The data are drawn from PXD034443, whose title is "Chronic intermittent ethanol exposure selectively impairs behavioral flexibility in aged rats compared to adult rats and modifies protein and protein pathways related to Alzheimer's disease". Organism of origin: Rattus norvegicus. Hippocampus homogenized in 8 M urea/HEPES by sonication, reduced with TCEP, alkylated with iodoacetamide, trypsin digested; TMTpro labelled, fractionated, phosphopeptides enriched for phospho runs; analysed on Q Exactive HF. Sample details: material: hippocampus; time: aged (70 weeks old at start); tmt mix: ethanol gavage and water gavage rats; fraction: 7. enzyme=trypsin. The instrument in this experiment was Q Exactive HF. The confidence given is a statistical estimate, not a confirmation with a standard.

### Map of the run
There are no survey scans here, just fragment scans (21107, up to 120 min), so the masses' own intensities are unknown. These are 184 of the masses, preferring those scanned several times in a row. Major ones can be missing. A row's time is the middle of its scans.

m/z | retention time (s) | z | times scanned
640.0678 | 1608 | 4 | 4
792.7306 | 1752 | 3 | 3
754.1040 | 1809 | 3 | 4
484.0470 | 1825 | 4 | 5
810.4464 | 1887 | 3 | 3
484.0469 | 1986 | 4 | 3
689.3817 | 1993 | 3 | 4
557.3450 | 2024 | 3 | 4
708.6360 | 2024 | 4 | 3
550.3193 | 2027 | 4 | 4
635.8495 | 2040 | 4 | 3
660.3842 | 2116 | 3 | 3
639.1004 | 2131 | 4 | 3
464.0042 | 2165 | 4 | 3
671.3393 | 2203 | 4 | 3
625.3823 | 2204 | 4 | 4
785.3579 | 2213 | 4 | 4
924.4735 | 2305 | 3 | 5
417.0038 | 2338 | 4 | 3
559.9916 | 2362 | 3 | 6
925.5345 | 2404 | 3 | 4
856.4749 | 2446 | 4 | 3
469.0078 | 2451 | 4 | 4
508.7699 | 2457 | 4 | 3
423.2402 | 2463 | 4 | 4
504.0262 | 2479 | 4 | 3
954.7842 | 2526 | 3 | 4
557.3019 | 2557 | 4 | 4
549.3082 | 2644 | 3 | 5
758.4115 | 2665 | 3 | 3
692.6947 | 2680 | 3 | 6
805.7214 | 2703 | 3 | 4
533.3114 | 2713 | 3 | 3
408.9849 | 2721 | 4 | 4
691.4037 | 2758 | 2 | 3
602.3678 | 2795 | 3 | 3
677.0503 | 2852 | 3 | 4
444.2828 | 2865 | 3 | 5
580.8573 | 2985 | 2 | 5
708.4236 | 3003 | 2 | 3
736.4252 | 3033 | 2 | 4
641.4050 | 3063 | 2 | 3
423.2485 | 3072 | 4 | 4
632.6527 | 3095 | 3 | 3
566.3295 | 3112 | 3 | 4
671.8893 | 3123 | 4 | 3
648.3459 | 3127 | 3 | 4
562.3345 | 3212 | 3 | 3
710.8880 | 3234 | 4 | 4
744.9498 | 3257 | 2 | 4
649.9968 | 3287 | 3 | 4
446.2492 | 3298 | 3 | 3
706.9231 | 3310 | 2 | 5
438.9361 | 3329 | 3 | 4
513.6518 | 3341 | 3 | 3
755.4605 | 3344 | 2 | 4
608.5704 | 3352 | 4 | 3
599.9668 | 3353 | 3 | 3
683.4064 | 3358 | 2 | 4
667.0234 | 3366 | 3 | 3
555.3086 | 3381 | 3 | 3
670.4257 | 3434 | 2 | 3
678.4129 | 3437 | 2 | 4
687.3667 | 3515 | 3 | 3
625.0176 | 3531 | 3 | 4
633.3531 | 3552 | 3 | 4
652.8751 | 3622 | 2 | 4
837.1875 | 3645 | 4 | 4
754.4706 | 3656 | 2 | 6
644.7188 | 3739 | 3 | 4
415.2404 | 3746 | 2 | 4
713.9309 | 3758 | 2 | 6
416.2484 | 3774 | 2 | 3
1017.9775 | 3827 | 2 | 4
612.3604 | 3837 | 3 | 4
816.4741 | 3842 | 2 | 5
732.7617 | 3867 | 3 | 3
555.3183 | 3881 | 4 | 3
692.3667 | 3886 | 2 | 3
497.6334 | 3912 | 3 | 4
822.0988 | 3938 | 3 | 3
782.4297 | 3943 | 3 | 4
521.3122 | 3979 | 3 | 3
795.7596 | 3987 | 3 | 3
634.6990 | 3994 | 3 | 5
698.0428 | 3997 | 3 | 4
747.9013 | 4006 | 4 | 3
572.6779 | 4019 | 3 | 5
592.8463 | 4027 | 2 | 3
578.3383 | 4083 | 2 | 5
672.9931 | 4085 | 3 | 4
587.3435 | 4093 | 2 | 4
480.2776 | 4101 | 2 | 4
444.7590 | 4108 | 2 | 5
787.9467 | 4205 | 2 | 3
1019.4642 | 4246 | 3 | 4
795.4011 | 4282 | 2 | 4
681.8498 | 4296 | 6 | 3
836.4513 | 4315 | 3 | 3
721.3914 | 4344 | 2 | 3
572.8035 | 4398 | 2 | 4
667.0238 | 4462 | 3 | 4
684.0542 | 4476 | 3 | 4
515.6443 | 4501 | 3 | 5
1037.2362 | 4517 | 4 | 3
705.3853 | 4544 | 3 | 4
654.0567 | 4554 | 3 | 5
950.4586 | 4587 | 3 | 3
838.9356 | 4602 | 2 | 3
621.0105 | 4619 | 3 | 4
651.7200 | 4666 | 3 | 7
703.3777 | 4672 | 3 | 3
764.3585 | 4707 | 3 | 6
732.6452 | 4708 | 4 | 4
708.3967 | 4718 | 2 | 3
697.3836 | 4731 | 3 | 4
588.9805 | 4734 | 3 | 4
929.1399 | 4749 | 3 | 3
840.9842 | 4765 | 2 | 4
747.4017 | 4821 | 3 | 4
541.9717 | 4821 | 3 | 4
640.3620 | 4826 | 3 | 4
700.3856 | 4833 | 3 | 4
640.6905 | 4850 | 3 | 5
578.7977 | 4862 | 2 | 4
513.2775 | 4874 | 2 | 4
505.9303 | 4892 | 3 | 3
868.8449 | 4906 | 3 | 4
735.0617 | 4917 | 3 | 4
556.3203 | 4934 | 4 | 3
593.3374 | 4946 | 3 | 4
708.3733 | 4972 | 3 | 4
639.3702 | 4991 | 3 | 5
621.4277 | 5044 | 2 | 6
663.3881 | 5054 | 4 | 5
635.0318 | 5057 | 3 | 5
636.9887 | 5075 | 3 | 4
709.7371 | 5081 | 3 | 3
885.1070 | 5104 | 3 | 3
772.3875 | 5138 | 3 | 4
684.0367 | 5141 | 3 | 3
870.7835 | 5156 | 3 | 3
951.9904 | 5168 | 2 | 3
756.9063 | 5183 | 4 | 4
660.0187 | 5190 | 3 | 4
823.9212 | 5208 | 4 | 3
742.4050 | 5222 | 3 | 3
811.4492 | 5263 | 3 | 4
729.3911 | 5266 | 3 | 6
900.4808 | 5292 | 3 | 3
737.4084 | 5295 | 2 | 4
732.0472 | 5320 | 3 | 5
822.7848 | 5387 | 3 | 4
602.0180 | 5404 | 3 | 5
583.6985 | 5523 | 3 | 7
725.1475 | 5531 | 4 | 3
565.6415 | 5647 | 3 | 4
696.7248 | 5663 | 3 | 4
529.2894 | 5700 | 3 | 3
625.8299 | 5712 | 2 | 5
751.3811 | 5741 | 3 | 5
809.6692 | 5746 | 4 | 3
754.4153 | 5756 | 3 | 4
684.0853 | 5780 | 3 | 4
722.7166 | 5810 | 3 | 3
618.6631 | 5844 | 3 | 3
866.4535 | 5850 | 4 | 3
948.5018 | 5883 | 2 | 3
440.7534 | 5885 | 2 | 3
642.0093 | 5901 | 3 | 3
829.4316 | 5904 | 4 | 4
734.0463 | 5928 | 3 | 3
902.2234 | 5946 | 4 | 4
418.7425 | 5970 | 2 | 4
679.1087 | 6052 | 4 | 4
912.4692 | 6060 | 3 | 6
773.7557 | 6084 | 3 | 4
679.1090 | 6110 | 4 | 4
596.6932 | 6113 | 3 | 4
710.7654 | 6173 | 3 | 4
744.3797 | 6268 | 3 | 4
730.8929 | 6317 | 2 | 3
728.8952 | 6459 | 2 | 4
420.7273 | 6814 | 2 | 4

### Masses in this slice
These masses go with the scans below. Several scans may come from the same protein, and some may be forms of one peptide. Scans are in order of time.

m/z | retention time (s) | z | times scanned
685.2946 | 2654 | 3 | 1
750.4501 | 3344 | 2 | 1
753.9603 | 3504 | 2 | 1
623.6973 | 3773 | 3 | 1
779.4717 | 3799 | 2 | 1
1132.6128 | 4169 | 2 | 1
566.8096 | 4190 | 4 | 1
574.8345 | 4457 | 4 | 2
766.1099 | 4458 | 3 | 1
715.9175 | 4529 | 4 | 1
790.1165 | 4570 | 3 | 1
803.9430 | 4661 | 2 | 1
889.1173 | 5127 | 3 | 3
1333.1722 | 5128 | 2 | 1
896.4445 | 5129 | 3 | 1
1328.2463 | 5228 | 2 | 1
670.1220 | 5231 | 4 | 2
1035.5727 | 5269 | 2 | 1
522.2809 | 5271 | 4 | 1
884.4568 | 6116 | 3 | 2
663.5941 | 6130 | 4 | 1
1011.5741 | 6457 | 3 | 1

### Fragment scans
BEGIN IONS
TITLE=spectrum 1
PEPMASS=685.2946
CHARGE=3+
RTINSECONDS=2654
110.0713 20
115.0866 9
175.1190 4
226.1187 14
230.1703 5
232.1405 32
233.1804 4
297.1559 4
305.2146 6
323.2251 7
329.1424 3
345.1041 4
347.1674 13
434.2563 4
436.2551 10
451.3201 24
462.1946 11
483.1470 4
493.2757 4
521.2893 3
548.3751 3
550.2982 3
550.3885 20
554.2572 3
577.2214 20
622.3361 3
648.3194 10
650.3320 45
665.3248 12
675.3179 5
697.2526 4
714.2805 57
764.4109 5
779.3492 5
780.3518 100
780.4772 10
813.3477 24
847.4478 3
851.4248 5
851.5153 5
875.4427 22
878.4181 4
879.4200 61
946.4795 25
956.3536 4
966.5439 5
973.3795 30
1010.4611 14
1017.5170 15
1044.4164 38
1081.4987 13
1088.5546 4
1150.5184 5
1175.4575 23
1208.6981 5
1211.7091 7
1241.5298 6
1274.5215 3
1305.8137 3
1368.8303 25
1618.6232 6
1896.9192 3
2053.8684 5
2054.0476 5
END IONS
Rank 1: (tmtpro)-MGGDDVMAC(cam)VHDDN(deam)GR, 99%
From: DOMON domain-containing protein FRRS1L (Frrs1l, D3ZE85)
Ion assignments:
m/z 780.3518: b5
m/z 879.4200: b6
m/z 714.2805: y6
m/z 1044.4164: y9
m/z 232.1405: y2
m/z 973.3795: y8
m/z 813.3477: y7
m/z 1175.4575: y10
m/z 110.0713: imm H
m/z 577.2214: y5
m/z 1010.4611: b7
m/z 1081.4987: b8
m/z 347.1674: y3
m/z 665.3248: b4
m/z 462.1946: y4
m/z 436.2551: b1
m/z 305.2146: whole tag
m/z 1618.6232: y15
m/z 1241.5298: b9
m/z 851.4248: a6
m/z 2053.8684: parent
m/z 175.1190: y1
m/z 483.1470: HDDN(deam) internal
m/z 956.3536: y8-NH3
m/z 697.2526: y6-NH3
m/z 345.1041: GGDD internal
m/z 493.2757: b2
m/z 550.2982: b3
m/z 1274.5215: y11

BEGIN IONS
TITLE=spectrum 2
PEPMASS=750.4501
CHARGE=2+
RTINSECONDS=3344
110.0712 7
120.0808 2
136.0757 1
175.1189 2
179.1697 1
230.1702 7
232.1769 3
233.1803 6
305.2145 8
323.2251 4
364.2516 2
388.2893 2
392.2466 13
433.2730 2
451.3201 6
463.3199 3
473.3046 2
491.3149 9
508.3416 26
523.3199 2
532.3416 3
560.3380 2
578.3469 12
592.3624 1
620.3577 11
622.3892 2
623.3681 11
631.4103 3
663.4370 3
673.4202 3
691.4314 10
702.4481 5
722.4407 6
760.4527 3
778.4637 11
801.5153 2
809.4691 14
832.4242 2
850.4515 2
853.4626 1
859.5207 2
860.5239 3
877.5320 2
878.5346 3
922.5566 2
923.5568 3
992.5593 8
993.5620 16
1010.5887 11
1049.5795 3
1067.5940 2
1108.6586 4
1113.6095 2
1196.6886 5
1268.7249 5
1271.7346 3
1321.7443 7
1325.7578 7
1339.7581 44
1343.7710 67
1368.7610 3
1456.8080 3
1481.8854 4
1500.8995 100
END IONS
Rank 1: (tmtpro)-SVSLSVDGK(tmtpro), 99%
From: DIRAS family GTPase 1 (Diras1, D4A304)
Ion assignments:
m/z 508.3416: y2
m/z 809.4691: y5
m/z 392.2466: b1
m/z 578.3469: b3
m/z 778.4637: b5
m/z 623.3681: y3
m/z 691.4314: b4
m/z 491.3149: b2
m/z 992.5593: b7
m/z 305.2145: whole tag
m/z 451.3201: y1
m/z 722.4407: y4
m/z 1108.6586: y8
m/z 760.4527: b5-H2O
m/z 663.4370: a4
m/z 463.3199: a2
m/z 673.4202: b4-H2O
m/z 1049.5795: b8
m/z 877.5320: b6
m/z 859.5207: b6-H2O
m/z 473.3046: b2-H2O
m/z 922.5566: y6
m/z 364.2516: a1
m/z 560.3380: b3-H2O

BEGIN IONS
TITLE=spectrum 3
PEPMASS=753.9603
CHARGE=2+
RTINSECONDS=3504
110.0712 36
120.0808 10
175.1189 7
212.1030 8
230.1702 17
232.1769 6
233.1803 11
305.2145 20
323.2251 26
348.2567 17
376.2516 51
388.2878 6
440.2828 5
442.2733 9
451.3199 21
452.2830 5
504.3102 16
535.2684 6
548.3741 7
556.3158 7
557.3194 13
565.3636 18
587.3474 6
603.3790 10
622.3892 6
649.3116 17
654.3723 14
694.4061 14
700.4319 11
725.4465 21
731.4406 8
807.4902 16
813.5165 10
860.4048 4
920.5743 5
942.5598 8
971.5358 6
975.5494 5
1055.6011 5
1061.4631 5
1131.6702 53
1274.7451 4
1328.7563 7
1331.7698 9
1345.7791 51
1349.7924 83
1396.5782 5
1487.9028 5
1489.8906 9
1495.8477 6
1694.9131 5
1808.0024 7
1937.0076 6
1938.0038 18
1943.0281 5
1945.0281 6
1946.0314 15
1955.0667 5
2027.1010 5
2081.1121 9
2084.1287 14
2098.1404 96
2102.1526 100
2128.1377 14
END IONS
Rank 1: (tmtpro)-APNILENK(tmtpro), 99%
From: Alpha-enolase (Eno1, P04764)
Ion assignments:
m/z 1131.6702: y7
m/z 376.2516: b1
m/z 451.3199: y1
m/z 305.2145: whole tag
m/z 565.3636: y2
m/z 348.2567: a1
m/z 807.4902: y4
m/z 694.4061: y3
m/z 700.4319: b4
m/z 813.5165: b5
m/z 942.5598: b6
m/z 587.3474: b3
m/z 920.5743: y5

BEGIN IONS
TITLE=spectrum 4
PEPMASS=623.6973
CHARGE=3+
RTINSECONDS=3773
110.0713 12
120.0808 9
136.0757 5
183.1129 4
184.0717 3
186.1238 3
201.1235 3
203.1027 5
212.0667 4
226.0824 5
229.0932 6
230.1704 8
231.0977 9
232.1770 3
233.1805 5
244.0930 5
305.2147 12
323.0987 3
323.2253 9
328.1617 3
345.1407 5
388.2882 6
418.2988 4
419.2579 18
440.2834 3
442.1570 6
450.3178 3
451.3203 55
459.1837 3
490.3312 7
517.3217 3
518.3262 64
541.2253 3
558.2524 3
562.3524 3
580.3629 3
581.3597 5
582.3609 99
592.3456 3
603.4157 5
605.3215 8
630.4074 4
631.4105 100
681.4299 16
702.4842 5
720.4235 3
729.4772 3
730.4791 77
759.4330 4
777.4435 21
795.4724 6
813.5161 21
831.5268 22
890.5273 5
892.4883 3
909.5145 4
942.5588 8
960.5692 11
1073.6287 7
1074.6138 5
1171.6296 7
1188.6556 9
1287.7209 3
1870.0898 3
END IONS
Rank 1: (tmtpro)-NVLVTENNVMK(tmtpro), 99%
From: Fibroblast growth factor receptor (Fgfr2, F1LSG7)
Ion assignments:
m/z 631.4105: b3
m/z 582.3609: y2
m/z 730.4791: b4
m/z 518.3262: b2
m/z 451.3203: y1
m/z 831.5268: b5
m/z 813.5161: b5-H2O
m/z 419.2579: b1
m/z 681.4299: y3
m/z 305.2147: whole tag
m/z 960.5692: b6
m/z 1188.6556: b8
m/z 231.0977: TE internal
m/z 942.5588: b6-H2O
m/z 1171.6296: b8-NH3
m/z 490.3312: a2
m/z 229.0932: NN internal
m/z 795.4724: y4
m/z 244.0930: EN internal
m/z 702.4842: a4
m/z 345.1407: TEN internal
m/z 603.4157: a3
m/z 1074.6138: b7
m/z 226.0824: EN-H2O internal
m/z 203.1027: TE-CO internal
m/z 909.5145: y5
m/z 183.1129: VT-H2O internal
m/z 459.1837: TENN internal
m/z 1287.7209: b9
m/z 892.4883: y5-NH3
m/z 201.1235: VT internal
m/z 328.1617: NNV internal

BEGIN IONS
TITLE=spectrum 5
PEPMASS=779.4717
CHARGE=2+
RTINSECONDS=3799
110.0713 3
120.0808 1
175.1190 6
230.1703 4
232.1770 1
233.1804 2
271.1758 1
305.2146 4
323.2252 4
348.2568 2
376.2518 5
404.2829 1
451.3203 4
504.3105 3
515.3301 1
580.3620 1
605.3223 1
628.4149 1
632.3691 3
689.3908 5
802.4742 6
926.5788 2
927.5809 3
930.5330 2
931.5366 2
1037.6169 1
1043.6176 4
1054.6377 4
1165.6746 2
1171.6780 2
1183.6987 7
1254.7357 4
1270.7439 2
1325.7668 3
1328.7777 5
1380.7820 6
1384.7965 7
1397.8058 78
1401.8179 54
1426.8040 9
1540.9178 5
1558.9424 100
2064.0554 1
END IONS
Rank 1: (tmtpro)-AQQGLQLQVLR, 90%
From: Leucine zipper putative tumor suppressor 3 (Lzts3, Q8K1Q4)
Ion assignments:
m/z 175.1190: y1
m/z 802.4742: b5
m/z 689.3908: b4
m/z 376.2518: b1
m/z 1054.6377: y9
m/z 305.2146: whole tag
m/z 1043.6176: b7
m/z 504.3105: b2
m/z 632.3691: b3
m/z 348.2568: a1
m/z 931.5366: b6 isotope
m/z 930.5330: b6
m/z 1171.6780: b8
m/z 926.5788: y8
m/z 1270.7439: b9
m/z 1165.6746: y10-NH3
m/z 628.4149: y5
m/z 515.3301: y4
m/z 1037.6169: y9-NH3
m/z 271.1758: y2-NH3

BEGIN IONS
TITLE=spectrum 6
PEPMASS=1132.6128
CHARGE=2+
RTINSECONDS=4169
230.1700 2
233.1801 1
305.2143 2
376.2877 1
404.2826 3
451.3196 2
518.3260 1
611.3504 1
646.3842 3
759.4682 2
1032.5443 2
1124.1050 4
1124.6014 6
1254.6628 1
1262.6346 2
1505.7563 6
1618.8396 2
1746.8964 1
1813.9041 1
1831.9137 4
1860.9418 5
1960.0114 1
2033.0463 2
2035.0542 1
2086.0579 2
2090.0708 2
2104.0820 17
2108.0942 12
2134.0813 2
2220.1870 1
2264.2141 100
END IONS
Rank 1: (tmtpro)-VNQIGSVTESLQAC(cam)K(tmtpro), carrying a sodium ion in place of a proton (+21.982 Da) at an undetermined site, 55%; else (tmtpro)-VNQIGSVTESIQAC(cam)K(tmtpro) and a sodium ion in place of a proton (+21.982 Da), position not fixed by the fragments, 30%
From: Alpha-enolase (Eno1, P04764) (or a close relative)
Ion assignments (top candidate):
m/z 2264.2141: parent
m/z 1505.7563: y11
m/z 1124.6014: parent-NH3(2+) isotope
m/z 1860.9418: y14
m/z 1124.1050: parent-NH3(2+)
m/z 404.2826: b1
m/z 646.3842: b3
m/z 759.4682: b4
m/z 1618.8396: y12
m/z 305.2143: whole tag
m/z 1262.6346: y8
m/z 451.3196: y1
m/z 376.2877: a1
m/z 518.3260: b2
m/z 1254.6628: b9
m/z 1813.9041: b14
m/z 1746.8964: y13
m/z 611.3504: y2

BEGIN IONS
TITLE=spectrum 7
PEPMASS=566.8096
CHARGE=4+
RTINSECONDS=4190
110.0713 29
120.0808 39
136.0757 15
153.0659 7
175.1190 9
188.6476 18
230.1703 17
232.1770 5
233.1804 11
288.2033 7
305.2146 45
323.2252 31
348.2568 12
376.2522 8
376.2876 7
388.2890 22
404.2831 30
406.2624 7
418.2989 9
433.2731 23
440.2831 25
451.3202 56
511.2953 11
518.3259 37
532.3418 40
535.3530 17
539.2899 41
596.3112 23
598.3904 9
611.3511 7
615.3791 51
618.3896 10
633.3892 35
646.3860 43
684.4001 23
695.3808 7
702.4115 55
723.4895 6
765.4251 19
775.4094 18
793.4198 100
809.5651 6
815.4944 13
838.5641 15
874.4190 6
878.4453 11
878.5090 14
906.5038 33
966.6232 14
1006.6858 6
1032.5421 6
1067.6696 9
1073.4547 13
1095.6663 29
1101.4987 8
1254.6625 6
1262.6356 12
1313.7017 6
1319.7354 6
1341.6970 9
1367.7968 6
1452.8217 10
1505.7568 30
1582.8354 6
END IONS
Rank 1: (tmtpro)-VNQIGSVTESLQAC(cam)K(tmtpro) + a sodium ion in place of a proton (+21.982 Da) (site open), 55%; else (tmtpro)-VNQIGSVTESIQAC(cam)K(tmtpro) and a sodium ion in place of a proton (+21.982 Da), position not fixed by the fragments, 30%
From: Alpha-enolase (Eno1, P04764) (or a close relative)
Ion assignments (top candidate):
m/z 793.4198: y4-NH3
m/z 451.3202: y1
m/z 305.2146: whole tag
m/z 646.3860: b3
m/z 518.3259: b2
m/z 906.5038: y5-NH3
m/z 1505.7568: y11
m/z 404.2831: b1
m/z 1262.6356: y8
m/z 618.3896: a3
m/z 1341.6970: b10
m/z 611.3511: y2
m/z 376.2876: a1
m/z 1582.8354: b12
m/z 1313.7017: a10
m/z 1254.6625: b9

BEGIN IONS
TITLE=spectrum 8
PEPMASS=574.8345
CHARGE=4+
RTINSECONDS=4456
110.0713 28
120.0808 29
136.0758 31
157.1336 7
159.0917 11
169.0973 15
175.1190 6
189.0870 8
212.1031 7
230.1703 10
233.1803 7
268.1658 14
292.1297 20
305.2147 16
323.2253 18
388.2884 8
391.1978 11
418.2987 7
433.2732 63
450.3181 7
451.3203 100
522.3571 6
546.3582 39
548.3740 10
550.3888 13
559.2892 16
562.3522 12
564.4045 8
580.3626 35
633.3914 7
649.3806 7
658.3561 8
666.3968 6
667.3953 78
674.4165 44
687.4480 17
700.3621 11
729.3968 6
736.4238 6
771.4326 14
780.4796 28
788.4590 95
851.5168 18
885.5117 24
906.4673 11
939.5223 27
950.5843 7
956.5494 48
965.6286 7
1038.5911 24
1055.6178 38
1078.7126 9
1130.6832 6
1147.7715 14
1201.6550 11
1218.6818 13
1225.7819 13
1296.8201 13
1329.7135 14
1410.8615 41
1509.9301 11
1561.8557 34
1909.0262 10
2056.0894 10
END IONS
Rank 1: (tmtpro)-QLQNPAVYQVALSEK(tmtpro), 99%
From: Nicotinate phosphoribosyltransferase (Naprt, G3V709)
Ion assignments:
m/z 451.3203: y1
m/z 788.4590: b4
m/z 667.3953: y3
m/z 433.2732: b1
m/z 956.5494: b6
m/z 674.4165: b3
m/z 546.3582: b2
m/z 1055.6178: b7
m/z 580.3626: y2
m/z 136.0758: imm Y
m/z 780.4796: y4
m/z 939.5223: b6-NH3
m/z 885.5117: b5
m/z 1038.5911: b7-NH3
m/z 292.1297: YQ internal
m/z 851.5168: y5
m/z 305.2147: whole tag
m/z 559.2892: PAVYQ internal
m/z 169.0973: PA internal
m/z 771.4326: b4-NH3
m/z 1329.7135: b9-NH3
m/z 268.1658: PAV internal
m/z 1218.6818: b8
m/z 562.3522: y2-H2O
m/z 391.1978: VYQ internal
m/z 1201.6550: b8-NH3
m/z 658.3561: PAVYQV internal
m/z 212.1031: NP internal
m/z 950.5843: y6
m/z 649.3806: y3-H2O

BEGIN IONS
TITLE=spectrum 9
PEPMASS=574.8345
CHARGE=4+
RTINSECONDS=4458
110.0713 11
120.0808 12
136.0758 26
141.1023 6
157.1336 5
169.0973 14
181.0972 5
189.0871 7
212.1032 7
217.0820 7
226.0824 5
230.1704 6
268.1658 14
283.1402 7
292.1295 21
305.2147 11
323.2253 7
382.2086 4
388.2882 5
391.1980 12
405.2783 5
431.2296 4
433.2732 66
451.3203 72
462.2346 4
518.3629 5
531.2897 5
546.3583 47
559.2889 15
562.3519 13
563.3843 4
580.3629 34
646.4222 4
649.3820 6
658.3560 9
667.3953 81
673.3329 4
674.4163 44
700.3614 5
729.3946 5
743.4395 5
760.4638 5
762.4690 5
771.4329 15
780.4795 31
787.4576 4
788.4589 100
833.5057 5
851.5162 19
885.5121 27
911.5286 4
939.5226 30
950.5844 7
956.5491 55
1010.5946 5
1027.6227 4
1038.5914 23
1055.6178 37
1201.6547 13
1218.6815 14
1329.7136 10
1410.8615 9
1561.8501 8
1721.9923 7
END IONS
Same precursor as scan 8 and at about the same time. Recurring here: scan 8's b7, b8, y1, y2, y3, y4, y5 and y6.
Rank 1: (tmtpro)-QLQNPAVYQVALSEK(tmtpro), 99%
From: Nicotinate phosphoribosyltransferase (Naprt, G3V709)
Ion assignments:
m/z 788.4589: b4
m/z 667.3953: y3
m/z 451.3203: y1
m/z 433.2732: b1
m/z 956.5491: b6
m/z 546.3583: b2
m/z 674.4163: b3
m/z 1055.6178: b7
m/z 580.3629: y2
m/z 780.4795: y4
m/z 939.5226: b6-NH3
m/z 885.5121: b5
m/z 136.0758: imm Y
m/z 1038.5914: b7-NH3
m/z 292.1295: YQ internal
m/z 851.5162: y5
m/z 559.2889: PAVYQ internal
m/z 771.4329: b4-NH3
m/z 169.0973: PA internal
m/z 268.1658: PAV internal
m/z 1218.6815: b8
m/z 562.3519: y2-H2O
m/z 1201.6547: b8-NH3
m/z 391.1980: VYQ internal
m/z 305.2147: whole tag
m/z 1329.7136: b9-NH3
m/z 658.3560: PAVYQV internal
m/z 189.0871: SE-CO internal
m/z 950.5844: y6
m/z 217.0820: SE internal
m/z 212.1032: NP internal
m/z 283.1402: NPA internal
m/z 649.3820: y3-H2O
m/z 141.1023: PA-CO internal
m/z 518.3629: a2
m/z 762.4690: y4-H2O
m/z 405.2783: a1
m/z 760.4638: a4
m/z 833.5057: y5-H2O
m/z 431.2296: PAVY internal
m/z 646.4222: a3
m/z 382.2086: NPAV internal
m/z 462.2346: AVYQ internal
m/z 1027.6227: a7

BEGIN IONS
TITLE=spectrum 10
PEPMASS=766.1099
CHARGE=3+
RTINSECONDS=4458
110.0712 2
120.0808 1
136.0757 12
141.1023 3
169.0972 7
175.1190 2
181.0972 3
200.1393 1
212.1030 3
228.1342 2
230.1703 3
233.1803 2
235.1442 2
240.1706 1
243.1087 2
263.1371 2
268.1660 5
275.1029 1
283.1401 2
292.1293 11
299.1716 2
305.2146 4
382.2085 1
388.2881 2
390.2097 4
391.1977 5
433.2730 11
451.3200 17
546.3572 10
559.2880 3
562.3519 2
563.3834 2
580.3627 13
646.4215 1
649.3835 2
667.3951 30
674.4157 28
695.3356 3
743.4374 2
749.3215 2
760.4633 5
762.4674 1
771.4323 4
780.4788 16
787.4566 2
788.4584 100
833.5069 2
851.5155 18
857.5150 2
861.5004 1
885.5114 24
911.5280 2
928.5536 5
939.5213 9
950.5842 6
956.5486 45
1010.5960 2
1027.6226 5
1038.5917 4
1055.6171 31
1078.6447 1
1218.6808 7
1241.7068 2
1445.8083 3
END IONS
The same neutral mass as scan 8, in a different charge state and at about the same time. Shared peaks include that scan's b7, b8, y1, y2, y3, y4, y5 and y6.
Rank 1: (tmtpro)-QLQNPAVYQVALSEK(tmtpro), 99%
From: Nicotinate phosphoribosyltransferase (Naprt, G3V709)
Ion assignments:
m/z 788.4584: b4
m/z 956.5486: b6
m/z 1055.6171: b7
m/z 667.3951: y3
m/z 674.4157: b3
m/z 885.5114: b5
m/z 851.5155: y5
m/z 451.3200: y1
m/z 780.4788: y4
m/z 580.3627: y2
m/z 136.0757: imm Y
m/z 433.2730: b1
m/z 292.1293: YQ internal
m/z 546.3572: b2
m/z 939.5213: b6-NH3
m/z 169.0972: PA internal
m/z 1218.6808: b8
m/z 950.5842: y6
m/z 268.1660: PAV internal
m/z 928.5536: a6
m/z 391.1977: VYQ internal
m/z 1027.6226: a7
m/z 760.4633: a4
m/z 771.4323: b4-NH3
m/z 1038.5917: b7-NH3
m/z 305.2146: whole tag
m/z 141.1023: PA-CO internal
m/z 1445.8083: b10
m/z 212.1030: NP internal
m/z 559.2880: PAVYQ internal
m/z 283.1401: NPA internal
m/z 263.1371: VY internal
m/z 562.3519: y2-H2O
m/z 649.3835: y3-H2O
m/z 235.1442: VY-CO internal
m/z 243.1087: QN internal
m/z 1241.7068: y8
m/z 833.5069: y5-H2O
m/z 299.1716: QVA internal
m/z 857.5150: a5
m/z 228.1342: QV internal
m/z 646.4215: a3
m/z 1078.6447: y7
m/z 200.1393: QV-CO internal
m/z 762.4674: y4-H2O
m/z 382.2085: NPAV internal

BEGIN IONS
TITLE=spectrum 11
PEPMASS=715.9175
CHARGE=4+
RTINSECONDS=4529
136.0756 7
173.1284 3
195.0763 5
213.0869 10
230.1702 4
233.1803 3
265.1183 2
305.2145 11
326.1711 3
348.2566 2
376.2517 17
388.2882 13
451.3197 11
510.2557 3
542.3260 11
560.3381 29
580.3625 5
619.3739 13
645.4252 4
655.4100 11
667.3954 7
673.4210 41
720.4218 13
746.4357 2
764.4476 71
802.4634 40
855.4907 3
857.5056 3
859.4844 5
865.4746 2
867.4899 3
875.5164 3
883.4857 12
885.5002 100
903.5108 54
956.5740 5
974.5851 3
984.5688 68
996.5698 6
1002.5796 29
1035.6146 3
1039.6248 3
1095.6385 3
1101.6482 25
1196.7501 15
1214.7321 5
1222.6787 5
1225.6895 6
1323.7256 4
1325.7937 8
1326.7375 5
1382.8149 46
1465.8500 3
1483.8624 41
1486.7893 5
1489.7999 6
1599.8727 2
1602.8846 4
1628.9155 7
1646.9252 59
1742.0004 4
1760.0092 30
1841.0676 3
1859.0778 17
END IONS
Rank 1: (tmtpro)-APSIETVVLYTGEK(tmtpro)PSEK(tmtpro), 99%
From: Large ribosomal subunit protein bL32m (Mrpl32, D4AEG6)
Ion assignments:
m/z 885.5002: b6-H2O
m/z 764.4476: y4
m/z 984.5688: b7-H2O
m/z 1646.9252: y9
m/z 903.5108: b6
m/z 1382.8149: y7
m/z 1483.8624: y8
m/z 673.4210: b4
m/z 802.4634: b5
m/z 1760.0092: y10
m/z 1002.5796: b7
m/z 560.3381: b3
m/z 1101.6482: b8
m/z 1859.0778: y11
m/z 376.2517: b1
m/z 1196.7501: y5
m/z 720.4218: TGEK(tmtpro) internal
m/z 619.3739: GEK(tmtpro) internal
m/z 305.2145: whole tag
m/z 542.3260: b3-H2O
m/z 451.3197: y1
m/z 655.4100: b4-H2O
m/z 1325.7937: y6
m/z 1628.9155: y9-H2O
m/z 136.0756: imm Y
m/z 667.3954: y3
m/z 580.3625: y2
m/z 1214.7321: b9
m/z 1742.0004: y10-H2O
m/z 645.4252: a4
m/z 875.5164: a6
m/z 974.5851: a7
m/z 1841.0676: y11-H2O
m/z 1465.8500: y8-H2O
m/z 746.4357: y4-H2O
m/z 265.1183: YT internal
m/z 348.2566: a1

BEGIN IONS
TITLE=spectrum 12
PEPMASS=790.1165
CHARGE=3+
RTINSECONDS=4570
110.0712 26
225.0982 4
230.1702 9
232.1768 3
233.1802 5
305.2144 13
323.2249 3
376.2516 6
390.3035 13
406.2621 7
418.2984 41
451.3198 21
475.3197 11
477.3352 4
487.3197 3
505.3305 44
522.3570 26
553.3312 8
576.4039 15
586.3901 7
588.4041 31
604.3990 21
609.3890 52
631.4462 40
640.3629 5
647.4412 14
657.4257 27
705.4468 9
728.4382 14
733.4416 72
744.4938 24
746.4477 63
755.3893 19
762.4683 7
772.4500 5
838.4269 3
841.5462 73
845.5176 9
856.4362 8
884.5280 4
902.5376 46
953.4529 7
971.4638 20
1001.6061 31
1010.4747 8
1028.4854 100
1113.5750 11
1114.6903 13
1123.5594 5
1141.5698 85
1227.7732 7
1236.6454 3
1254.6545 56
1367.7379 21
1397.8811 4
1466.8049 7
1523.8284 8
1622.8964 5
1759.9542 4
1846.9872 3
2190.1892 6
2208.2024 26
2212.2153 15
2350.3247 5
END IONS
Rank 1: (tmtpro)-TFSDTDGLLIVGVHSAK(tmtpro), 99%
From: NHL repeat containing 2 (Nhlrc2, A0ABK0M4I3)
Ion assignments:
m/z 1028.4854: b7
m/z 1141.5698: b8
m/z 746.4477: y4
m/z 1254.6545: b9
m/z 609.3890: y3
m/z 902.5376: y6
m/z 505.3305: y2-NH3
m/z 1001.6061: y7
m/z 110.0712: imm H
m/z 522.3570: y2
m/z 451.3198: y1
m/z 1367.7379: b10
m/z 971.4638: b6
m/z 755.3893: b4
m/z 728.4382: y4-H2O
m/z 1114.6903: y8
m/z 305.2144: whole tag
m/z 1113.5750: a8
m/z 845.5176: y5
m/z 1523.8284: b12
m/z 1010.4747: b7-H2O
m/z 856.4362: b5
m/z 553.3312: b2
m/z 406.2621: b1
m/z 1466.8049: b11
m/z 953.4529: b6-H2O
m/z 1227.7732: y9
m/z 640.3629: b3
m/z 1622.8964: b13
m/z 1123.5594: b8-H2O
m/z 1397.8811: y11
m/z 225.0982: HS internal
m/z 1759.9542: b14
m/z 884.5280: y6-H2O
m/z 1846.9872: b15
m/z 838.4269: b5-H2O
m/z 1236.6454: b9-H2O

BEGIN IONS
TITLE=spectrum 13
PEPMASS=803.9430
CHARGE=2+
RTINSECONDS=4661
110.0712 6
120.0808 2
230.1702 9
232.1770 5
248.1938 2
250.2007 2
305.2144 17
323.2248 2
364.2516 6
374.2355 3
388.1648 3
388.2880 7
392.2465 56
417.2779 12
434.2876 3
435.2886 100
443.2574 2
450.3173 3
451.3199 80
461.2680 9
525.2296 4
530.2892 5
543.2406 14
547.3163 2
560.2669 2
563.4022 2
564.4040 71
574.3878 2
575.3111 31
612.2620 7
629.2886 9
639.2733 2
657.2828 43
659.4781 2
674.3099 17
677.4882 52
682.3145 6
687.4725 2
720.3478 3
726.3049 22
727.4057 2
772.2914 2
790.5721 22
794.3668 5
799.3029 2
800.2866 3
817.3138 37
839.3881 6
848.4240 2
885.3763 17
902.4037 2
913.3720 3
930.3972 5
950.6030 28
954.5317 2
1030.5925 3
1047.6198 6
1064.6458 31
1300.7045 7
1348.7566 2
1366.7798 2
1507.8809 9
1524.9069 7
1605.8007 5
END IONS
Rank 1: (tmtpro)-SC(triox)NC(cam)LLLK(tmtpro), 90%
From: Alpha-enolase (Eno1, P04764)
Ion assignments:
m/z 451.3199: y1
m/z 564.4040: y2
m/z 392.2465: b1
m/z 677.4882: y3
m/z 657.2828: b3
m/z 817.3138: b4
m/z 1064.6458: y6
m/z 950.6030: y5
m/z 790.5721: y4
m/z 305.2144: whole tag
m/z 543.2406: b2
m/z 629.2886: a3
m/z 1047.6198: y6-NH3
m/z 364.2516: a1
m/z 930.3972: b5
m/z 525.2296: b2-H2O
m/z 913.3720: b5-NH3
m/z 800.2866: b4-NH3
m/z 388.1648: NC(cam)L internal
m/z 639.2733: b3-H2O
m/z 902.4037: a5
m/z 799.3029: b4-H2O
m/z 659.4781: y3-H2O

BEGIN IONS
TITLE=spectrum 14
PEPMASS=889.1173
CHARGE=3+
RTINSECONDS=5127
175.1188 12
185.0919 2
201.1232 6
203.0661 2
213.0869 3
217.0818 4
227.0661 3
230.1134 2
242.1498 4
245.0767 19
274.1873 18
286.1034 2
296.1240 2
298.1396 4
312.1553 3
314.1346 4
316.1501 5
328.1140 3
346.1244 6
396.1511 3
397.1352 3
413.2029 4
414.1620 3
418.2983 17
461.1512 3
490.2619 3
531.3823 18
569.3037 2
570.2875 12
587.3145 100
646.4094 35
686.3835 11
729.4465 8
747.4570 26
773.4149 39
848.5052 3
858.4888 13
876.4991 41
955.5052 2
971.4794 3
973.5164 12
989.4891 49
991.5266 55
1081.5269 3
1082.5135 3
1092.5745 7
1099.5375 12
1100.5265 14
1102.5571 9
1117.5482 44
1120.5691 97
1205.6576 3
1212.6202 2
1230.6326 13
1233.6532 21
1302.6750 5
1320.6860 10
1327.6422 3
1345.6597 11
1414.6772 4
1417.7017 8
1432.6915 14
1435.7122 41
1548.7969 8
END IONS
Rank 1: (tmtpro)-LLDTEDELSDIQTDSVPSEVR, 99%
From: Phosphodiesterase (Pde1a, A0A8I5Y792)
Ion assignments:
m/z 587.3145: y5
m/z 1120.5691: b7
m/z 991.5266: b6
m/z 989.4891: y9
m/z 1117.5482: y10
m/z 876.4991: b5
m/z 1435.7122: b10
m/z 773.4149: y7
m/z 646.4094: b3
m/z 747.4570: b4
m/z 1233.6532: b8
m/z 245.0767: ED internal
m/z 531.3823: b2
m/z 274.1873: y2
m/z 418.2983: b1
m/z 1432.6915: y13
m/z 1100.5265: y10-NH3
m/z 858.4888: b5-H2O
m/z 1230.6326: y11
m/z 973.5164: b6-H2O
m/z 570.2875: y5-NH3
m/z 175.1188: y1
m/z 1099.5375: y10-H2O
m/z 686.3835: y6
m/z 1345.6597: y12
m/z 1320.6860: b9
m/z 1102.5571: b7-H2O
m/z 1548.7969: b11
m/z 1417.7017: b10-H2O
m/z 729.4465: b4-H2O
m/z 1092.5745: a7
m/z 201.1232: LS internal
m/z 346.1244: DTE internal
m/z 316.1501: LSD internal
m/z 1302.6750: b9-H2O
m/z 1414.6772: y13-H2O
m/z 314.1346: PSE internal
m/z 242.1498: IQ internal
m/z 298.1396: LSD-H2O internal
m/z 217.0818: DT internal
m/z 413.2029: VPSE internal
m/z 461.1512: DTED internal
m/z 848.5052: a5
m/z 1327.6422: y12-H2O
m/z 971.4794: y9-H2O
m/z 227.0661: ED-H2O internal
m/z 490.2619: y4
m/z 328.1140: DTE-H2O internal
m/z 1205.6576: a8
m/z 185.0919: PS internal
m/z 296.1240: PSE-H2O internal
m/z 1212.6202: y11-H2O
m/z 230.1134: QT internal
m/z 203.0661: SD internal
m/z 569.3037: y5-H2O

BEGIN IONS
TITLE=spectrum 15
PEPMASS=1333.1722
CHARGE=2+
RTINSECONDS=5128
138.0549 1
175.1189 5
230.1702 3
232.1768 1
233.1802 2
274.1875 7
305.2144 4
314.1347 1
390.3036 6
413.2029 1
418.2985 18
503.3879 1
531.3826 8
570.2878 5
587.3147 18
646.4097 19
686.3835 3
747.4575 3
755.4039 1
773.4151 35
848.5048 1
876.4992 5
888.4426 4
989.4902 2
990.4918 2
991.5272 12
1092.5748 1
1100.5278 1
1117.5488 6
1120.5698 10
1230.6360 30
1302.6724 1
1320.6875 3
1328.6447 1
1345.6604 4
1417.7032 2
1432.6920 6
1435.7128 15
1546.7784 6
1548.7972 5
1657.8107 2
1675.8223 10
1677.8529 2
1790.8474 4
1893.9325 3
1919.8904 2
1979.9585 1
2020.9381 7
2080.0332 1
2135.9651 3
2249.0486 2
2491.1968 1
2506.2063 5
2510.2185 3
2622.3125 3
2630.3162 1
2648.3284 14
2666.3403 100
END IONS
Same neutral mass as scan 14, at another charge and at about the same time. Recurring here: that scan's y5, y6, y7, y9, y10, y11, y12 and y13.
Rank 1: (tmtpro)-LLDTEDELSDIQTDSVPSEVR, 99%
From: Phosphodiesterase (Pde1a, A0A8I5Y792)
Ion assignments:
m/z 773.4151: y7
m/z 1230.6360: y11
m/z 646.4097: b3
m/z 587.3147: y5
m/z 418.2985: b1
m/z 1435.7128: b10
m/z 991.5272: b6
m/z 1120.5698: b7
m/z 531.3826: b2
m/z 274.1875: y2
m/z 1117.5488: y10
m/z 1432.6920: y13
m/z 390.3036: a1
m/z 175.1189: y1
m/z 876.4992: b5
m/z 570.2878: y5-NH3
m/z 1548.7972: b11
m/z 305.2144: whole tag
m/z 1345.6604: y12
m/z 888.4426: y8
m/z 747.4575: b4
m/z 686.3835: y6
m/z 1320.6875: b9
m/z 990.4918: y9 isotope
m/z 989.4902: y9
m/z 1417.7032: b10-H2O
m/z 1092.5748: a7
m/z 1100.5278: y10-NH3
m/z 413.2029: VPSE internal
m/z 314.1347: PSE internal
m/z 503.3879: a2
m/z 848.5048: a5
m/z 1328.6447: y12-NH3
m/z 755.4039: y7-H2O
m/z 1302.6724: b9-H2O
m/z 1979.9585: b15

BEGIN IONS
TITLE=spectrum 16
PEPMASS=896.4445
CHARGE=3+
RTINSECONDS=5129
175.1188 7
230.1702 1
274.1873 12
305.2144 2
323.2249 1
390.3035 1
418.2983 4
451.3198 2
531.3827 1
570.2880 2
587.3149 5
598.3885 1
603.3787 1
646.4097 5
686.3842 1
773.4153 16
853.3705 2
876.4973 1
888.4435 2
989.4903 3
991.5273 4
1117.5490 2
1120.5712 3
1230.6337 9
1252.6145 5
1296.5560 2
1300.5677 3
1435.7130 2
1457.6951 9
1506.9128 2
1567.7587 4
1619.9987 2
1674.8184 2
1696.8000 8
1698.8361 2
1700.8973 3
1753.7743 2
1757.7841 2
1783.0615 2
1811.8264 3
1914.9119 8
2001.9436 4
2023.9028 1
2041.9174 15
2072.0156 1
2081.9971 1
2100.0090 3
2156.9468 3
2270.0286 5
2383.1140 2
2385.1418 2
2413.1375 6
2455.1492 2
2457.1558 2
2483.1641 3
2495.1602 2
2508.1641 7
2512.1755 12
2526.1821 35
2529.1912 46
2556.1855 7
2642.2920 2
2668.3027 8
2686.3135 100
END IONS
Compared with scan 14, this peptide measures about 21.98 Da heavier. Shared peaks include that scan's y1, y2, y5, y6, y7, y9, y10 and y11. Moved by the same mass: scan 14's b10 to 1457.6951.
Rank 1: (tmtpro)-LLDTEDELSDIQTDSVPSEVR + a sodium ion in place of a proton (+21.982 Da) (site open), 90%
From: Phosphodiesterase (Pde1a, A0A8I5Y792)
Ion assignments:
m/z 773.4153: y7
m/z 2041.9174: y18
m/z 274.1873: y2
m/z 1457.6951: b10
m/z 1230.6337: y11
m/z 1696.8000: y15
m/z 1914.9119: b14
m/z 175.1188: y1
m/z 2270.0286: y20
m/z 646.4097: b3
m/z 587.3149: y5
m/z 1567.7587: y14
m/z 991.5273: b6
m/z 418.2983: b1
m/z 2001.9436: b15
m/z 2156.9468: y19
m/z 1811.8264: y16
m/z 1120.5712: b7
m/z 989.4903: y9
m/z 570.2880: y5-NH3
m/z 1698.8361: b12
m/z 888.4435: y8
m/z 1117.5490: y10
m/z 305.2144: whole tag
m/z 876.4973: b5
m/z 531.3827: b2
m/z 2023.9028: y18-H2O
m/z 686.3842: y6
m/z 390.3035: a1

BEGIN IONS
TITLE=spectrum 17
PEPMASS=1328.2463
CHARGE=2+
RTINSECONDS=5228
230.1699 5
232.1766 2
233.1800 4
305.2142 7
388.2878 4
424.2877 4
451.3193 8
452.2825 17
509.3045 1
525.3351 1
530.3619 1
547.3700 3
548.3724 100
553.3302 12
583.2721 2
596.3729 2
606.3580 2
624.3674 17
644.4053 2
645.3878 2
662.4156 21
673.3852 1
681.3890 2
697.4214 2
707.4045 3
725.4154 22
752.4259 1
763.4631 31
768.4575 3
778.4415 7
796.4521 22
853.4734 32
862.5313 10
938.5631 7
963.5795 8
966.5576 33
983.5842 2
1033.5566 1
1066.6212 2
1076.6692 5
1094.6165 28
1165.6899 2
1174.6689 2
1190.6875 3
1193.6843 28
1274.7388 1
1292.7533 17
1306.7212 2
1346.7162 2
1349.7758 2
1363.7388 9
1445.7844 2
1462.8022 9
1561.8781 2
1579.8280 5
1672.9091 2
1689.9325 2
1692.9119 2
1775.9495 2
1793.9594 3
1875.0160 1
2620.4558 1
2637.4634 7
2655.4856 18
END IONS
Rank 1: (tmtpro)-FTATAGIQVVGDDLTVTNPK(tmtpro), 99%
From: Alpha-enolase (Eno1, P04764)
Ion assignments:
m/z 548.3724: y2
m/z 966.5576: b7
m/z 853.4734: b6
m/z 763.4631: y4
m/z 1094.6165: b8
m/z 1193.6843: b9
m/z 725.4154: b4
m/z 796.4521: b5
m/z 662.4156: y3
m/z 2655.4856: parent
m/z 624.3674: b3
m/z 1292.7533: b10
m/z 452.2825: b1
m/z 553.3302: b2
m/z 862.5313: y5
m/z 1363.7388: y10
m/z 1462.8022: y11
m/z 451.3193: y1
m/z 963.5795: y6
m/z 938.5631: a7
m/z 305.2142: whole tag
m/z 778.4415: b5-H2O
m/z 1076.6692: y7
m/z 1579.8280: b13
m/z 424.2877: a1
m/z 707.4045: b4-H2O
m/z 768.4575: a5
m/z 1793.9594: b15
m/z 596.3729: a3
m/z 697.4214: a4
m/z 1692.9119: b14
m/z 645.3878: y3-NH3
m/z 1066.6212: a8
m/z 606.3580: b3-H2O
m/z 1306.7212: y9
m/z 1561.8781: y12
m/z 1349.7758: b11
m/z 1775.9495: b15-H2O
m/z 1346.7162: y10-NH3
m/z 1165.6899: a9
m/z 1689.9325: y13
m/z 1445.7844: y11-NH3
m/z 1672.9091: y13-NH3
m/z 644.4053: y3-H2O
m/z 1174.6689: y8-NH3
m/z 530.3619: y2-H2O
m/z 1875.0160: b16-H2O
m/z 525.3351: a2
m/z 1274.7388: b10-H2O

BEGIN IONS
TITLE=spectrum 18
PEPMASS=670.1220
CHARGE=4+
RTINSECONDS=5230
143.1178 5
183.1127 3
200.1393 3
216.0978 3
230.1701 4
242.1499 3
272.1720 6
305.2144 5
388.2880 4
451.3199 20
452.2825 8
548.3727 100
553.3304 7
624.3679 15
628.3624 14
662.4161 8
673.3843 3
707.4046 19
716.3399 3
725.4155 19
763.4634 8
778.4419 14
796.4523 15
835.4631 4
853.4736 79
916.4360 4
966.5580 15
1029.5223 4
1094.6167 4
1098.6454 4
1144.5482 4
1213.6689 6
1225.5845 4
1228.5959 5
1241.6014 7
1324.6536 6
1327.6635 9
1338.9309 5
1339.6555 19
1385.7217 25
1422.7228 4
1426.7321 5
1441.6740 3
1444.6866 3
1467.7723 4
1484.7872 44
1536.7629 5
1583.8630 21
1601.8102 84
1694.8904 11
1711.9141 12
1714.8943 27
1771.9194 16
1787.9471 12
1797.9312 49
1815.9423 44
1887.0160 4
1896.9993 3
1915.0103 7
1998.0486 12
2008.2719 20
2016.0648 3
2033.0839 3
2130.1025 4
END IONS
Compared with scan 17, this peptide measures about 21.98 Da heavier. The peaks in common include scan 17's b5, b6, b7, b8, y1, y2, y3 and y4. Moved by the same mass: that scan's b13 to 1601.8102, b14 to 1714.8943, b15 to 1815.9423, y10 to 1385.7217, y11 to 1484.7872.
Rank 1: (tmtpro)-FTATAGIQVVGDDLTVTNPK(tmtpro) with a sodium ion in place of a proton (+21.982 Da) (unlocalised), 90%
From: Alpha-enolase (Eno1, P04764)
Ion assignments:
m/z 548.3727: y2
m/z 1601.8102: b13
m/z 853.4736: b6
m/z 1797.9312: b15-H2O
m/z 1815.9423: b15
m/z 1484.7872: y11
m/z 1714.8943: b14
m/z 1385.7217: y10
m/z 1583.8630: y12
m/z 451.3199: y1
m/z 725.4155: b4
m/z 707.4046: b4-H2O
m/z 796.4523: b5
m/z 966.5580: b7
m/z 624.3679: b3
m/z 778.4419: b5-H2O
m/z 1711.9141: y13
m/z 1787.9471: a15
m/z 1998.0486: b17-H2O
m/z 1694.8904: y13-NH3
m/z 452.2825: b1
m/z 662.4161: y3
m/z 763.4634: y4
m/z 553.3304: b2
m/z 1915.0103: b16
m/z 1213.6689: y8
m/z 305.2144: whole tag
m/z 1887.0160: a16
m/z 835.4631: b6-H2O
m/z 1094.6167: b8
m/z 1467.7723: y11-NH3
m/z 2130.1025: b18
m/z 2016.0648: b17
m/z 1896.9993: b16-H2O
m/z 242.1499: IQ internal
m/z 216.0978: TN internal

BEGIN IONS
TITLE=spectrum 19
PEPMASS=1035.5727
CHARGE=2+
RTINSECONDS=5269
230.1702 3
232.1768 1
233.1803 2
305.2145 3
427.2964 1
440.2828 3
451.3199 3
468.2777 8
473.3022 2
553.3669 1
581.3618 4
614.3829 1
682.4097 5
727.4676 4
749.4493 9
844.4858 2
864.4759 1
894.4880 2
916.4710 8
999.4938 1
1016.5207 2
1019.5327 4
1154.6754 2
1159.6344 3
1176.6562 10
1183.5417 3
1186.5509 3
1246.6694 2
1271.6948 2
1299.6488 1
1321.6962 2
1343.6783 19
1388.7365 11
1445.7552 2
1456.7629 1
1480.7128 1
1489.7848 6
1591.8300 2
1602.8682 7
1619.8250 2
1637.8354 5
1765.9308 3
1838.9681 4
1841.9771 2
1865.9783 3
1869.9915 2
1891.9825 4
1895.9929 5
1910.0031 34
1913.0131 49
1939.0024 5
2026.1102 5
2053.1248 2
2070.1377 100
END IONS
Rank 1: (tmtpro)-YITPDQLADLYK(tmtpro) and a sodium ion in place of a proton (+21.982 Da), position not fixed by the fragments, 90%
From: Alpha-enolase (Eno1, P04764)
Ion assignments:
m/z 2070.1377: parent
m/z 1343.6783: b9
m/z 1388.7365: y9
m/z 1176.6562: y7
m/z 468.2777: b1
m/z 1602.8682: y11
m/z 1489.7848: y10
m/z 682.4097: b3
m/z 581.3618: b2
m/z 727.4676: y3
m/z 451.3199: y1
m/z 305.2145: whole tag
m/z 1159.6344: y7-NH3
m/z 440.2828: a1
m/z 894.4880: b5
m/z 1619.8250: b11
m/z 1591.8300: a11
m/z 614.3829: y2
m/z 864.4759: y4
m/z 1456.7629: b10
m/z 553.3669: a2

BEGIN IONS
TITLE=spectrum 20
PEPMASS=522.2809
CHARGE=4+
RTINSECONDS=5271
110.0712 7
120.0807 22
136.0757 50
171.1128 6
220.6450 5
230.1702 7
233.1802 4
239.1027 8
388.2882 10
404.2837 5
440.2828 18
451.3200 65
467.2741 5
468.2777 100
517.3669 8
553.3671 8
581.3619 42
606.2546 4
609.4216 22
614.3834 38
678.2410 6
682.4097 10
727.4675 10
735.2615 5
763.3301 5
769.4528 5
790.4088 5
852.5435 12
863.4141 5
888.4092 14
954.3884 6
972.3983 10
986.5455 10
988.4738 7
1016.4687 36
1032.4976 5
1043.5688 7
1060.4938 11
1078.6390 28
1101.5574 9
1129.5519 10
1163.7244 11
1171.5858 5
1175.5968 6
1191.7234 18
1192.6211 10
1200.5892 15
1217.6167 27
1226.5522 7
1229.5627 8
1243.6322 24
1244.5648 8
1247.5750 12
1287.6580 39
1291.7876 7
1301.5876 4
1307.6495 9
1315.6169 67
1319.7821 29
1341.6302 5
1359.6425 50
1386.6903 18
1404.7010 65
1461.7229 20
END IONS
Against scan 19, this peptide measures about 15.96 Da heavier. The peaks in common include that scan's b1, b2, b3, y1, y2 and y3. Shifted by that mass: that scan's b9 to 1359.6425, y7 to 1192.6211, y9 to 1404.7010.
Rank 1: (tmtpro)-YITPDQLADLYK(tmtpro) plus a calcium ion in place of two protons (+37.947 Da), site not determined, 90%
From: Alpha-enolase (Eno1, P04764)
Ion assignments:
m/z 468.2777: b1
m/z 1404.7010: y9
m/z 451.3200: y1
m/z 136.0757: imm Y
m/z 1359.6425: b9
m/z 581.3619: b2
m/z 614.3834: y2
m/z 1386.6903: y9-H2O
m/z 440.2828: a1
m/z 1192.6211: y7
m/z 682.4097: b3
m/z 727.4675: y3
m/z 1307.6495: y8
m/z 553.3671: a2
m/z 1175.5968: y7-NH3
m/z 678.2410: PDQLAD(ca) internal
m/z 1341.6302: b9-H2O
m/z 863.4141: y4-NH3

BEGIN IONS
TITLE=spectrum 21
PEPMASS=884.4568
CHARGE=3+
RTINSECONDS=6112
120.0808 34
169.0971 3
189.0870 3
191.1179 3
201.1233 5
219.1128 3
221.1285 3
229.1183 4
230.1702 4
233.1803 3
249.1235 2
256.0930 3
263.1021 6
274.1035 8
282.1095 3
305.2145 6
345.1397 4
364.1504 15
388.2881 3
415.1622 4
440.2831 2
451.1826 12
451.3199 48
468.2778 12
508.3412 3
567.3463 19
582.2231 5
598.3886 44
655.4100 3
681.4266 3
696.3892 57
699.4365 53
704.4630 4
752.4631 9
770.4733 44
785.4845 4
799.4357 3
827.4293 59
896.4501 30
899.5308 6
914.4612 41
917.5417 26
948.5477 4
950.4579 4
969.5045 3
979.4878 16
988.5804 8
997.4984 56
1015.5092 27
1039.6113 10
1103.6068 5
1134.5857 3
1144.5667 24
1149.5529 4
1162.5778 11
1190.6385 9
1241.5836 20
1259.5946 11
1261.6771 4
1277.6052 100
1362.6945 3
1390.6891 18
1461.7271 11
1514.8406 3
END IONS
Rank 1: (tmtpro)-YVEMSTFDIASDAFATFK(tmtpro), 99%
From: Calcium binding protein 39 (Cab39, A0A0G2JZH0)
Ion assignments:
m/z 1277.6052: b8
m/z 827.4293: b4
m/z 696.3892: b3
m/z 997.4984: b6-H2O
m/z 699.4365: y3
m/z 451.3199: y1
m/z 598.3886: y2
m/z 770.4733: y4
m/z 914.4612: b5
m/z 120.0808: imm F
m/z 896.4501: b5-H2O
m/z 1015.5092: b6
m/z 917.5417: y5
m/z 1144.5667: b7-H2O
m/z 567.3463: b2
m/z 1390.6891: b9
m/z 364.1504: TFD internal
m/z 451.1826: STFD internal
m/z 468.2778: b1
m/z 1461.7271: b10
m/z 1259.5946: b8-H2O
m/z 1162.5778: b7
m/z 752.4631: y4-H2O
m/z 1190.6385: y8
m/z 274.1035: ASD internal
m/z 988.5804: y6
m/z 305.2145: whole tag
m/z 263.1021: FD internal
m/z 899.5308: y5-H2O
m/z 201.1233: VE-CO internal
m/z 1103.6068: y7
m/z 1261.6771: y9
m/z 345.1397: ASDA internal
m/z 229.1183: VE internal
m/z 219.1128: AF internal
m/z 191.1179: AF-CO internal
m/z 799.4357: a4
m/z 221.1285: TF-CO internal
m/z 256.0930: ASD-H2O internal
m/z 1362.6945: a9
m/z 1134.5857: a7
m/z 189.0870: ST internal
m/z 681.4266: y3-H2O
m/z 249.1235: TF internal
m/z 440.2831: a1

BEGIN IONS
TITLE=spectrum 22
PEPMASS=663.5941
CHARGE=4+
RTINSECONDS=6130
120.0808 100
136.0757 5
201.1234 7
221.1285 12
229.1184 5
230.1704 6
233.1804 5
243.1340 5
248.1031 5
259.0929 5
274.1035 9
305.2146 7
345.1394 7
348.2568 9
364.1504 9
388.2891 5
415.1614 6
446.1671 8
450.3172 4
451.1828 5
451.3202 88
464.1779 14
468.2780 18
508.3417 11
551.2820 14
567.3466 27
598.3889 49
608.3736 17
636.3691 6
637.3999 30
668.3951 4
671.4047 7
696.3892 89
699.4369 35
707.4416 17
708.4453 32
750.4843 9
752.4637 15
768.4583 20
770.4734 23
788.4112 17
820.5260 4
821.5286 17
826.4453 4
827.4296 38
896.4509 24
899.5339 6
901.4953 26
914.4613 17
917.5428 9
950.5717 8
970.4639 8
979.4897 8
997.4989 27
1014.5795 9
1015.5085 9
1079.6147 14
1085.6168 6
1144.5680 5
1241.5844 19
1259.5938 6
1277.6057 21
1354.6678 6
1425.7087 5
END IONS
Same neutral mass as scan 21, at another charge and at about the same time. Shared peaks include scan 21's b5, b6, b8, y1, y2, y3, y4 and y5.
Rank 1: (tmtpro)-YVEMSTFDIASDAFATFK(tmtpro), 99%
From: Calcium binding protein 39 (Cab39, A0A0G2JZH0)
Ion assignments:
m/z 120.0808: imm F
m/z 696.3892: b3
m/z 451.3202: y1
m/z 598.3889: y2
m/z 827.4296: b4
m/z 699.4369: y3
m/z 997.4989: b6-H2O
m/z 567.3466: b2
m/z 896.4509: b5-H2O
m/z 770.4734: y4
m/z 1277.6057: b8
m/z 468.2780: b1
m/z 914.4613: b5
m/z 752.4637: y4-H2O
m/z 1015.5085: b6
m/z 274.1035: ASD internal
m/z 917.5428: y5
m/z 364.1504: TFD internal
m/z 305.2146: whole tag
m/z 345.1394: ASDA internal
m/z 201.1234: VE-CO internal
m/z 899.5339: y5-H2O
m/z 1259.5938: b8-H2O
m/z 229.1184: VE internal
m/z 136.0757: imm Y
m/z 451.1828: STFD internal
m/z 1144.5680: b7-H2O
m/z 668.3951: a3

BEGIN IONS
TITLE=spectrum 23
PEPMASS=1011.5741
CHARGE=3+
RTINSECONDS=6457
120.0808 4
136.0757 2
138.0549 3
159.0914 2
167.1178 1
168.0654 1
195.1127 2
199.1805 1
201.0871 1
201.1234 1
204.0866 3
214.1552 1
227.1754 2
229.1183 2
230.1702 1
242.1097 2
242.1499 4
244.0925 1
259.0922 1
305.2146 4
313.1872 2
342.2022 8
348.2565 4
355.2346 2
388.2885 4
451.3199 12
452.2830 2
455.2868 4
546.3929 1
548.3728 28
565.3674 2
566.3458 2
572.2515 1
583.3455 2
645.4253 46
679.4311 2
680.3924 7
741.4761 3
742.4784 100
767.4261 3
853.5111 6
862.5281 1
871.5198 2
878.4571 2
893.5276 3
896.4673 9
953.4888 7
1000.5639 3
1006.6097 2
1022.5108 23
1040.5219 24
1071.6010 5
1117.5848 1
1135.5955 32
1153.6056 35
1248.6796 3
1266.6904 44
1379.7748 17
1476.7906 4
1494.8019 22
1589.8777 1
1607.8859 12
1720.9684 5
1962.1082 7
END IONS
Rank 1: (tmtpro)-FLDSEGSLLLDLLQLAEEPPPK(tmtpro), 99%
From: Nicotinate phosphoribosyltransferase (Naprt, G3V709)
Ion assignments:
m/z 742.4784: y4
m/z 645.4253: y3
m/z 1266.6904: b9
m/z 1153.6056: b8
m/z 1135.5955: b8-H2O
m/z 548.3728: y2
m/z 1040.5219: b7
m/z 1022.5108: b7-H2O
m/z 1494.8019: b11
m/z 1379.7748: b10
m/z 1607.8859: b12
m/z 451.3199: y1
m/z 896.4673: b5
m/z 342.2022: LLD internal
m/z 680.3924: b3
m/z 1962.1082: b15
m/z 953.4888: b6
m/z 853.5111: y5-H2O
m/z 1720.9684: b13
m/z 1071.6010: y7
m/z 242.1499: LQ internal
m/z 120.0808: imm F
m/z 455.2868: LLLD internal
m/z 305.2146: whole tag
m/z 1476.7906: b11-H2O
m/z 767.4261: b4
m/z 1000.5639: y6
m/z 1248.6796: b9-H2O
m/z 565.3674: b2
m/z 871.5198: y5
m/z 878.4571: b5-H2O
m/z 195.1127: PP internal
m/z 227.1754: LL internal
m/z 313.1872: QLA internal
m/z 452.2830: b1
m/z 229.1183: LD internal
m/z 355.2346: LLQ internal
m/z 201.1234: SL internal
m/z 1589.8777: b12-H2O
m/z 201.0871: AE internal
m/z 167.1178: PP-CO internal
m/z 199.1805: LL-CO internal
m/z 259.0922: EE internal
m/z 214.1552: LQ-CO internal

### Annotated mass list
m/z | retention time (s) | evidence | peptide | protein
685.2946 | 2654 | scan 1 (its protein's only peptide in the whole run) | (tmtpro)-MGGDDVMAC(cam)VHDDN(deam)GR | Frrs1l (rests on one peptide)
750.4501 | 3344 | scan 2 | (tmtpro)-SVSLSVDGK(tmtpro) | Diras1
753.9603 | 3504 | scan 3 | (tmtpro)-APNILENK(tmtpro) | Eno1
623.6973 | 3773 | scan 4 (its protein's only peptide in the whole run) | (tmtpro)-NVLVTENNVMK(tmtpro) | Fgfr2 (rests on one peptide)
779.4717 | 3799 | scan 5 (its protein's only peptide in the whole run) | (tmtpro)-AQQGLQLQVLR | Lzts3 (rests on one peptide)
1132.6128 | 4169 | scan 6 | (tmtpro)-VNQIGSVTESLQAC(cam)K(tmtpro) and a sodium ion in place of a proton (+21.982 Da), position not fixed by the fragments (I or L uncertain) | Eno1 (or a close relative)
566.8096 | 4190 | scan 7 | (tmtpro)-VNQIGSVTESLQAC(cam)K(tmtpro) and a sodium ion in place of a proton (+21.982 Da), position not fixed by the fragments (I or L uncertain) | Eno1 (or a close relative)
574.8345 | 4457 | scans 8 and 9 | (tmtpro)-QLQNPAVYQVALSEK(tmtpro) | Naprt
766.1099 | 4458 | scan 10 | (tmtpro)-QLQNPAVYQVALSEK(tmtpro) | Naprt
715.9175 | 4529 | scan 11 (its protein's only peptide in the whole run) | (tmtpro)-APSIETVVLYTGEK(tmtpro)PSEK(tmtpro) | Mrpl32 (rests on one peptide)
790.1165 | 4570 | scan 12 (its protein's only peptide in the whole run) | (tmtpro)-TFSDTDGLLIVGVHSAK(tmtpro) | Nhlrc2 (rests on one peptide)
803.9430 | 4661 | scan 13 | (tmtpro)-SC(triox)NC(cam)LLLK(tmtpro) | Eno1
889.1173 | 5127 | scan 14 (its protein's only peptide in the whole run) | (tmtpro)-LLDTEDELSDIQTDSVPSEVR | Pde1a (rests on one peptide)
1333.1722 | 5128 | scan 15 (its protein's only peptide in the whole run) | (tmtpro)-LLDTEDELSDIQTDSVPSEVR | Pde1a (rests on one peptide)
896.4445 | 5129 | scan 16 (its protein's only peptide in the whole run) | (tmtpro)-LLDTEDELSDIQTDSVPSEVR with a sodium ion in place of a proton (+21.982 Da) (unlocalised) | Pde1a (rests on one peptide)
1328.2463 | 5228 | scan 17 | (tmtpro)-FTATAGIQVVGDDLTVTNPK(tmtpro) | Eno1
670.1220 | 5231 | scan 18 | (tmtpro)-FTATAGIQVVGDDLTVTNPK(tmtpro) + a sodium ion in place of a proton (+21.982 Da) (site open) | Eno1
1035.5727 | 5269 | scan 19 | (tmtpro)-YITPDQLADLYK(tmtpro), carrying a sodium ion in place of a proton (+21.982 Da) at an undetermined site | Eno1
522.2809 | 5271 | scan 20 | (tmtpro)-YITPDQLADLYK(tmtpro) with a calcium ion in place of two protons (+37.947 Da); the site is not settled | Eno1
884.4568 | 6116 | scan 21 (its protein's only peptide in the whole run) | (tmtpro)-YVEMSTFDIASDAFATFK(tmtpro) | Cab39 (rests on one peptide)
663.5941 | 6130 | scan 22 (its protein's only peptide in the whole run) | (tmtpro)-YVEMSTFDIASDAFATFK(tmtpro) | Cab39 (rests on one peptide)
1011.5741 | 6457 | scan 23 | (tmtpro)-FLDSEGSLLLDLLQLAEEPPPK(tmtpro) | Naprt

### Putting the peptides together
- Scans 3, 6, 7, 13, 17, 18, 19 and 20: 5 peptides of Alpha-enolase (Eno1, P04764). These scans cover residues 214-221, 270-281, 307-326 and 336-358 of its 434 residues. 1 of the peptides could also come from a close relative.
- Scans 8, 9, 10 and 23: 2 peptides of Nicotinate phosphoribosyltransferase (Naprt, G3V709). These scans cover residues 426-447 and 510-524 of its 538 residues.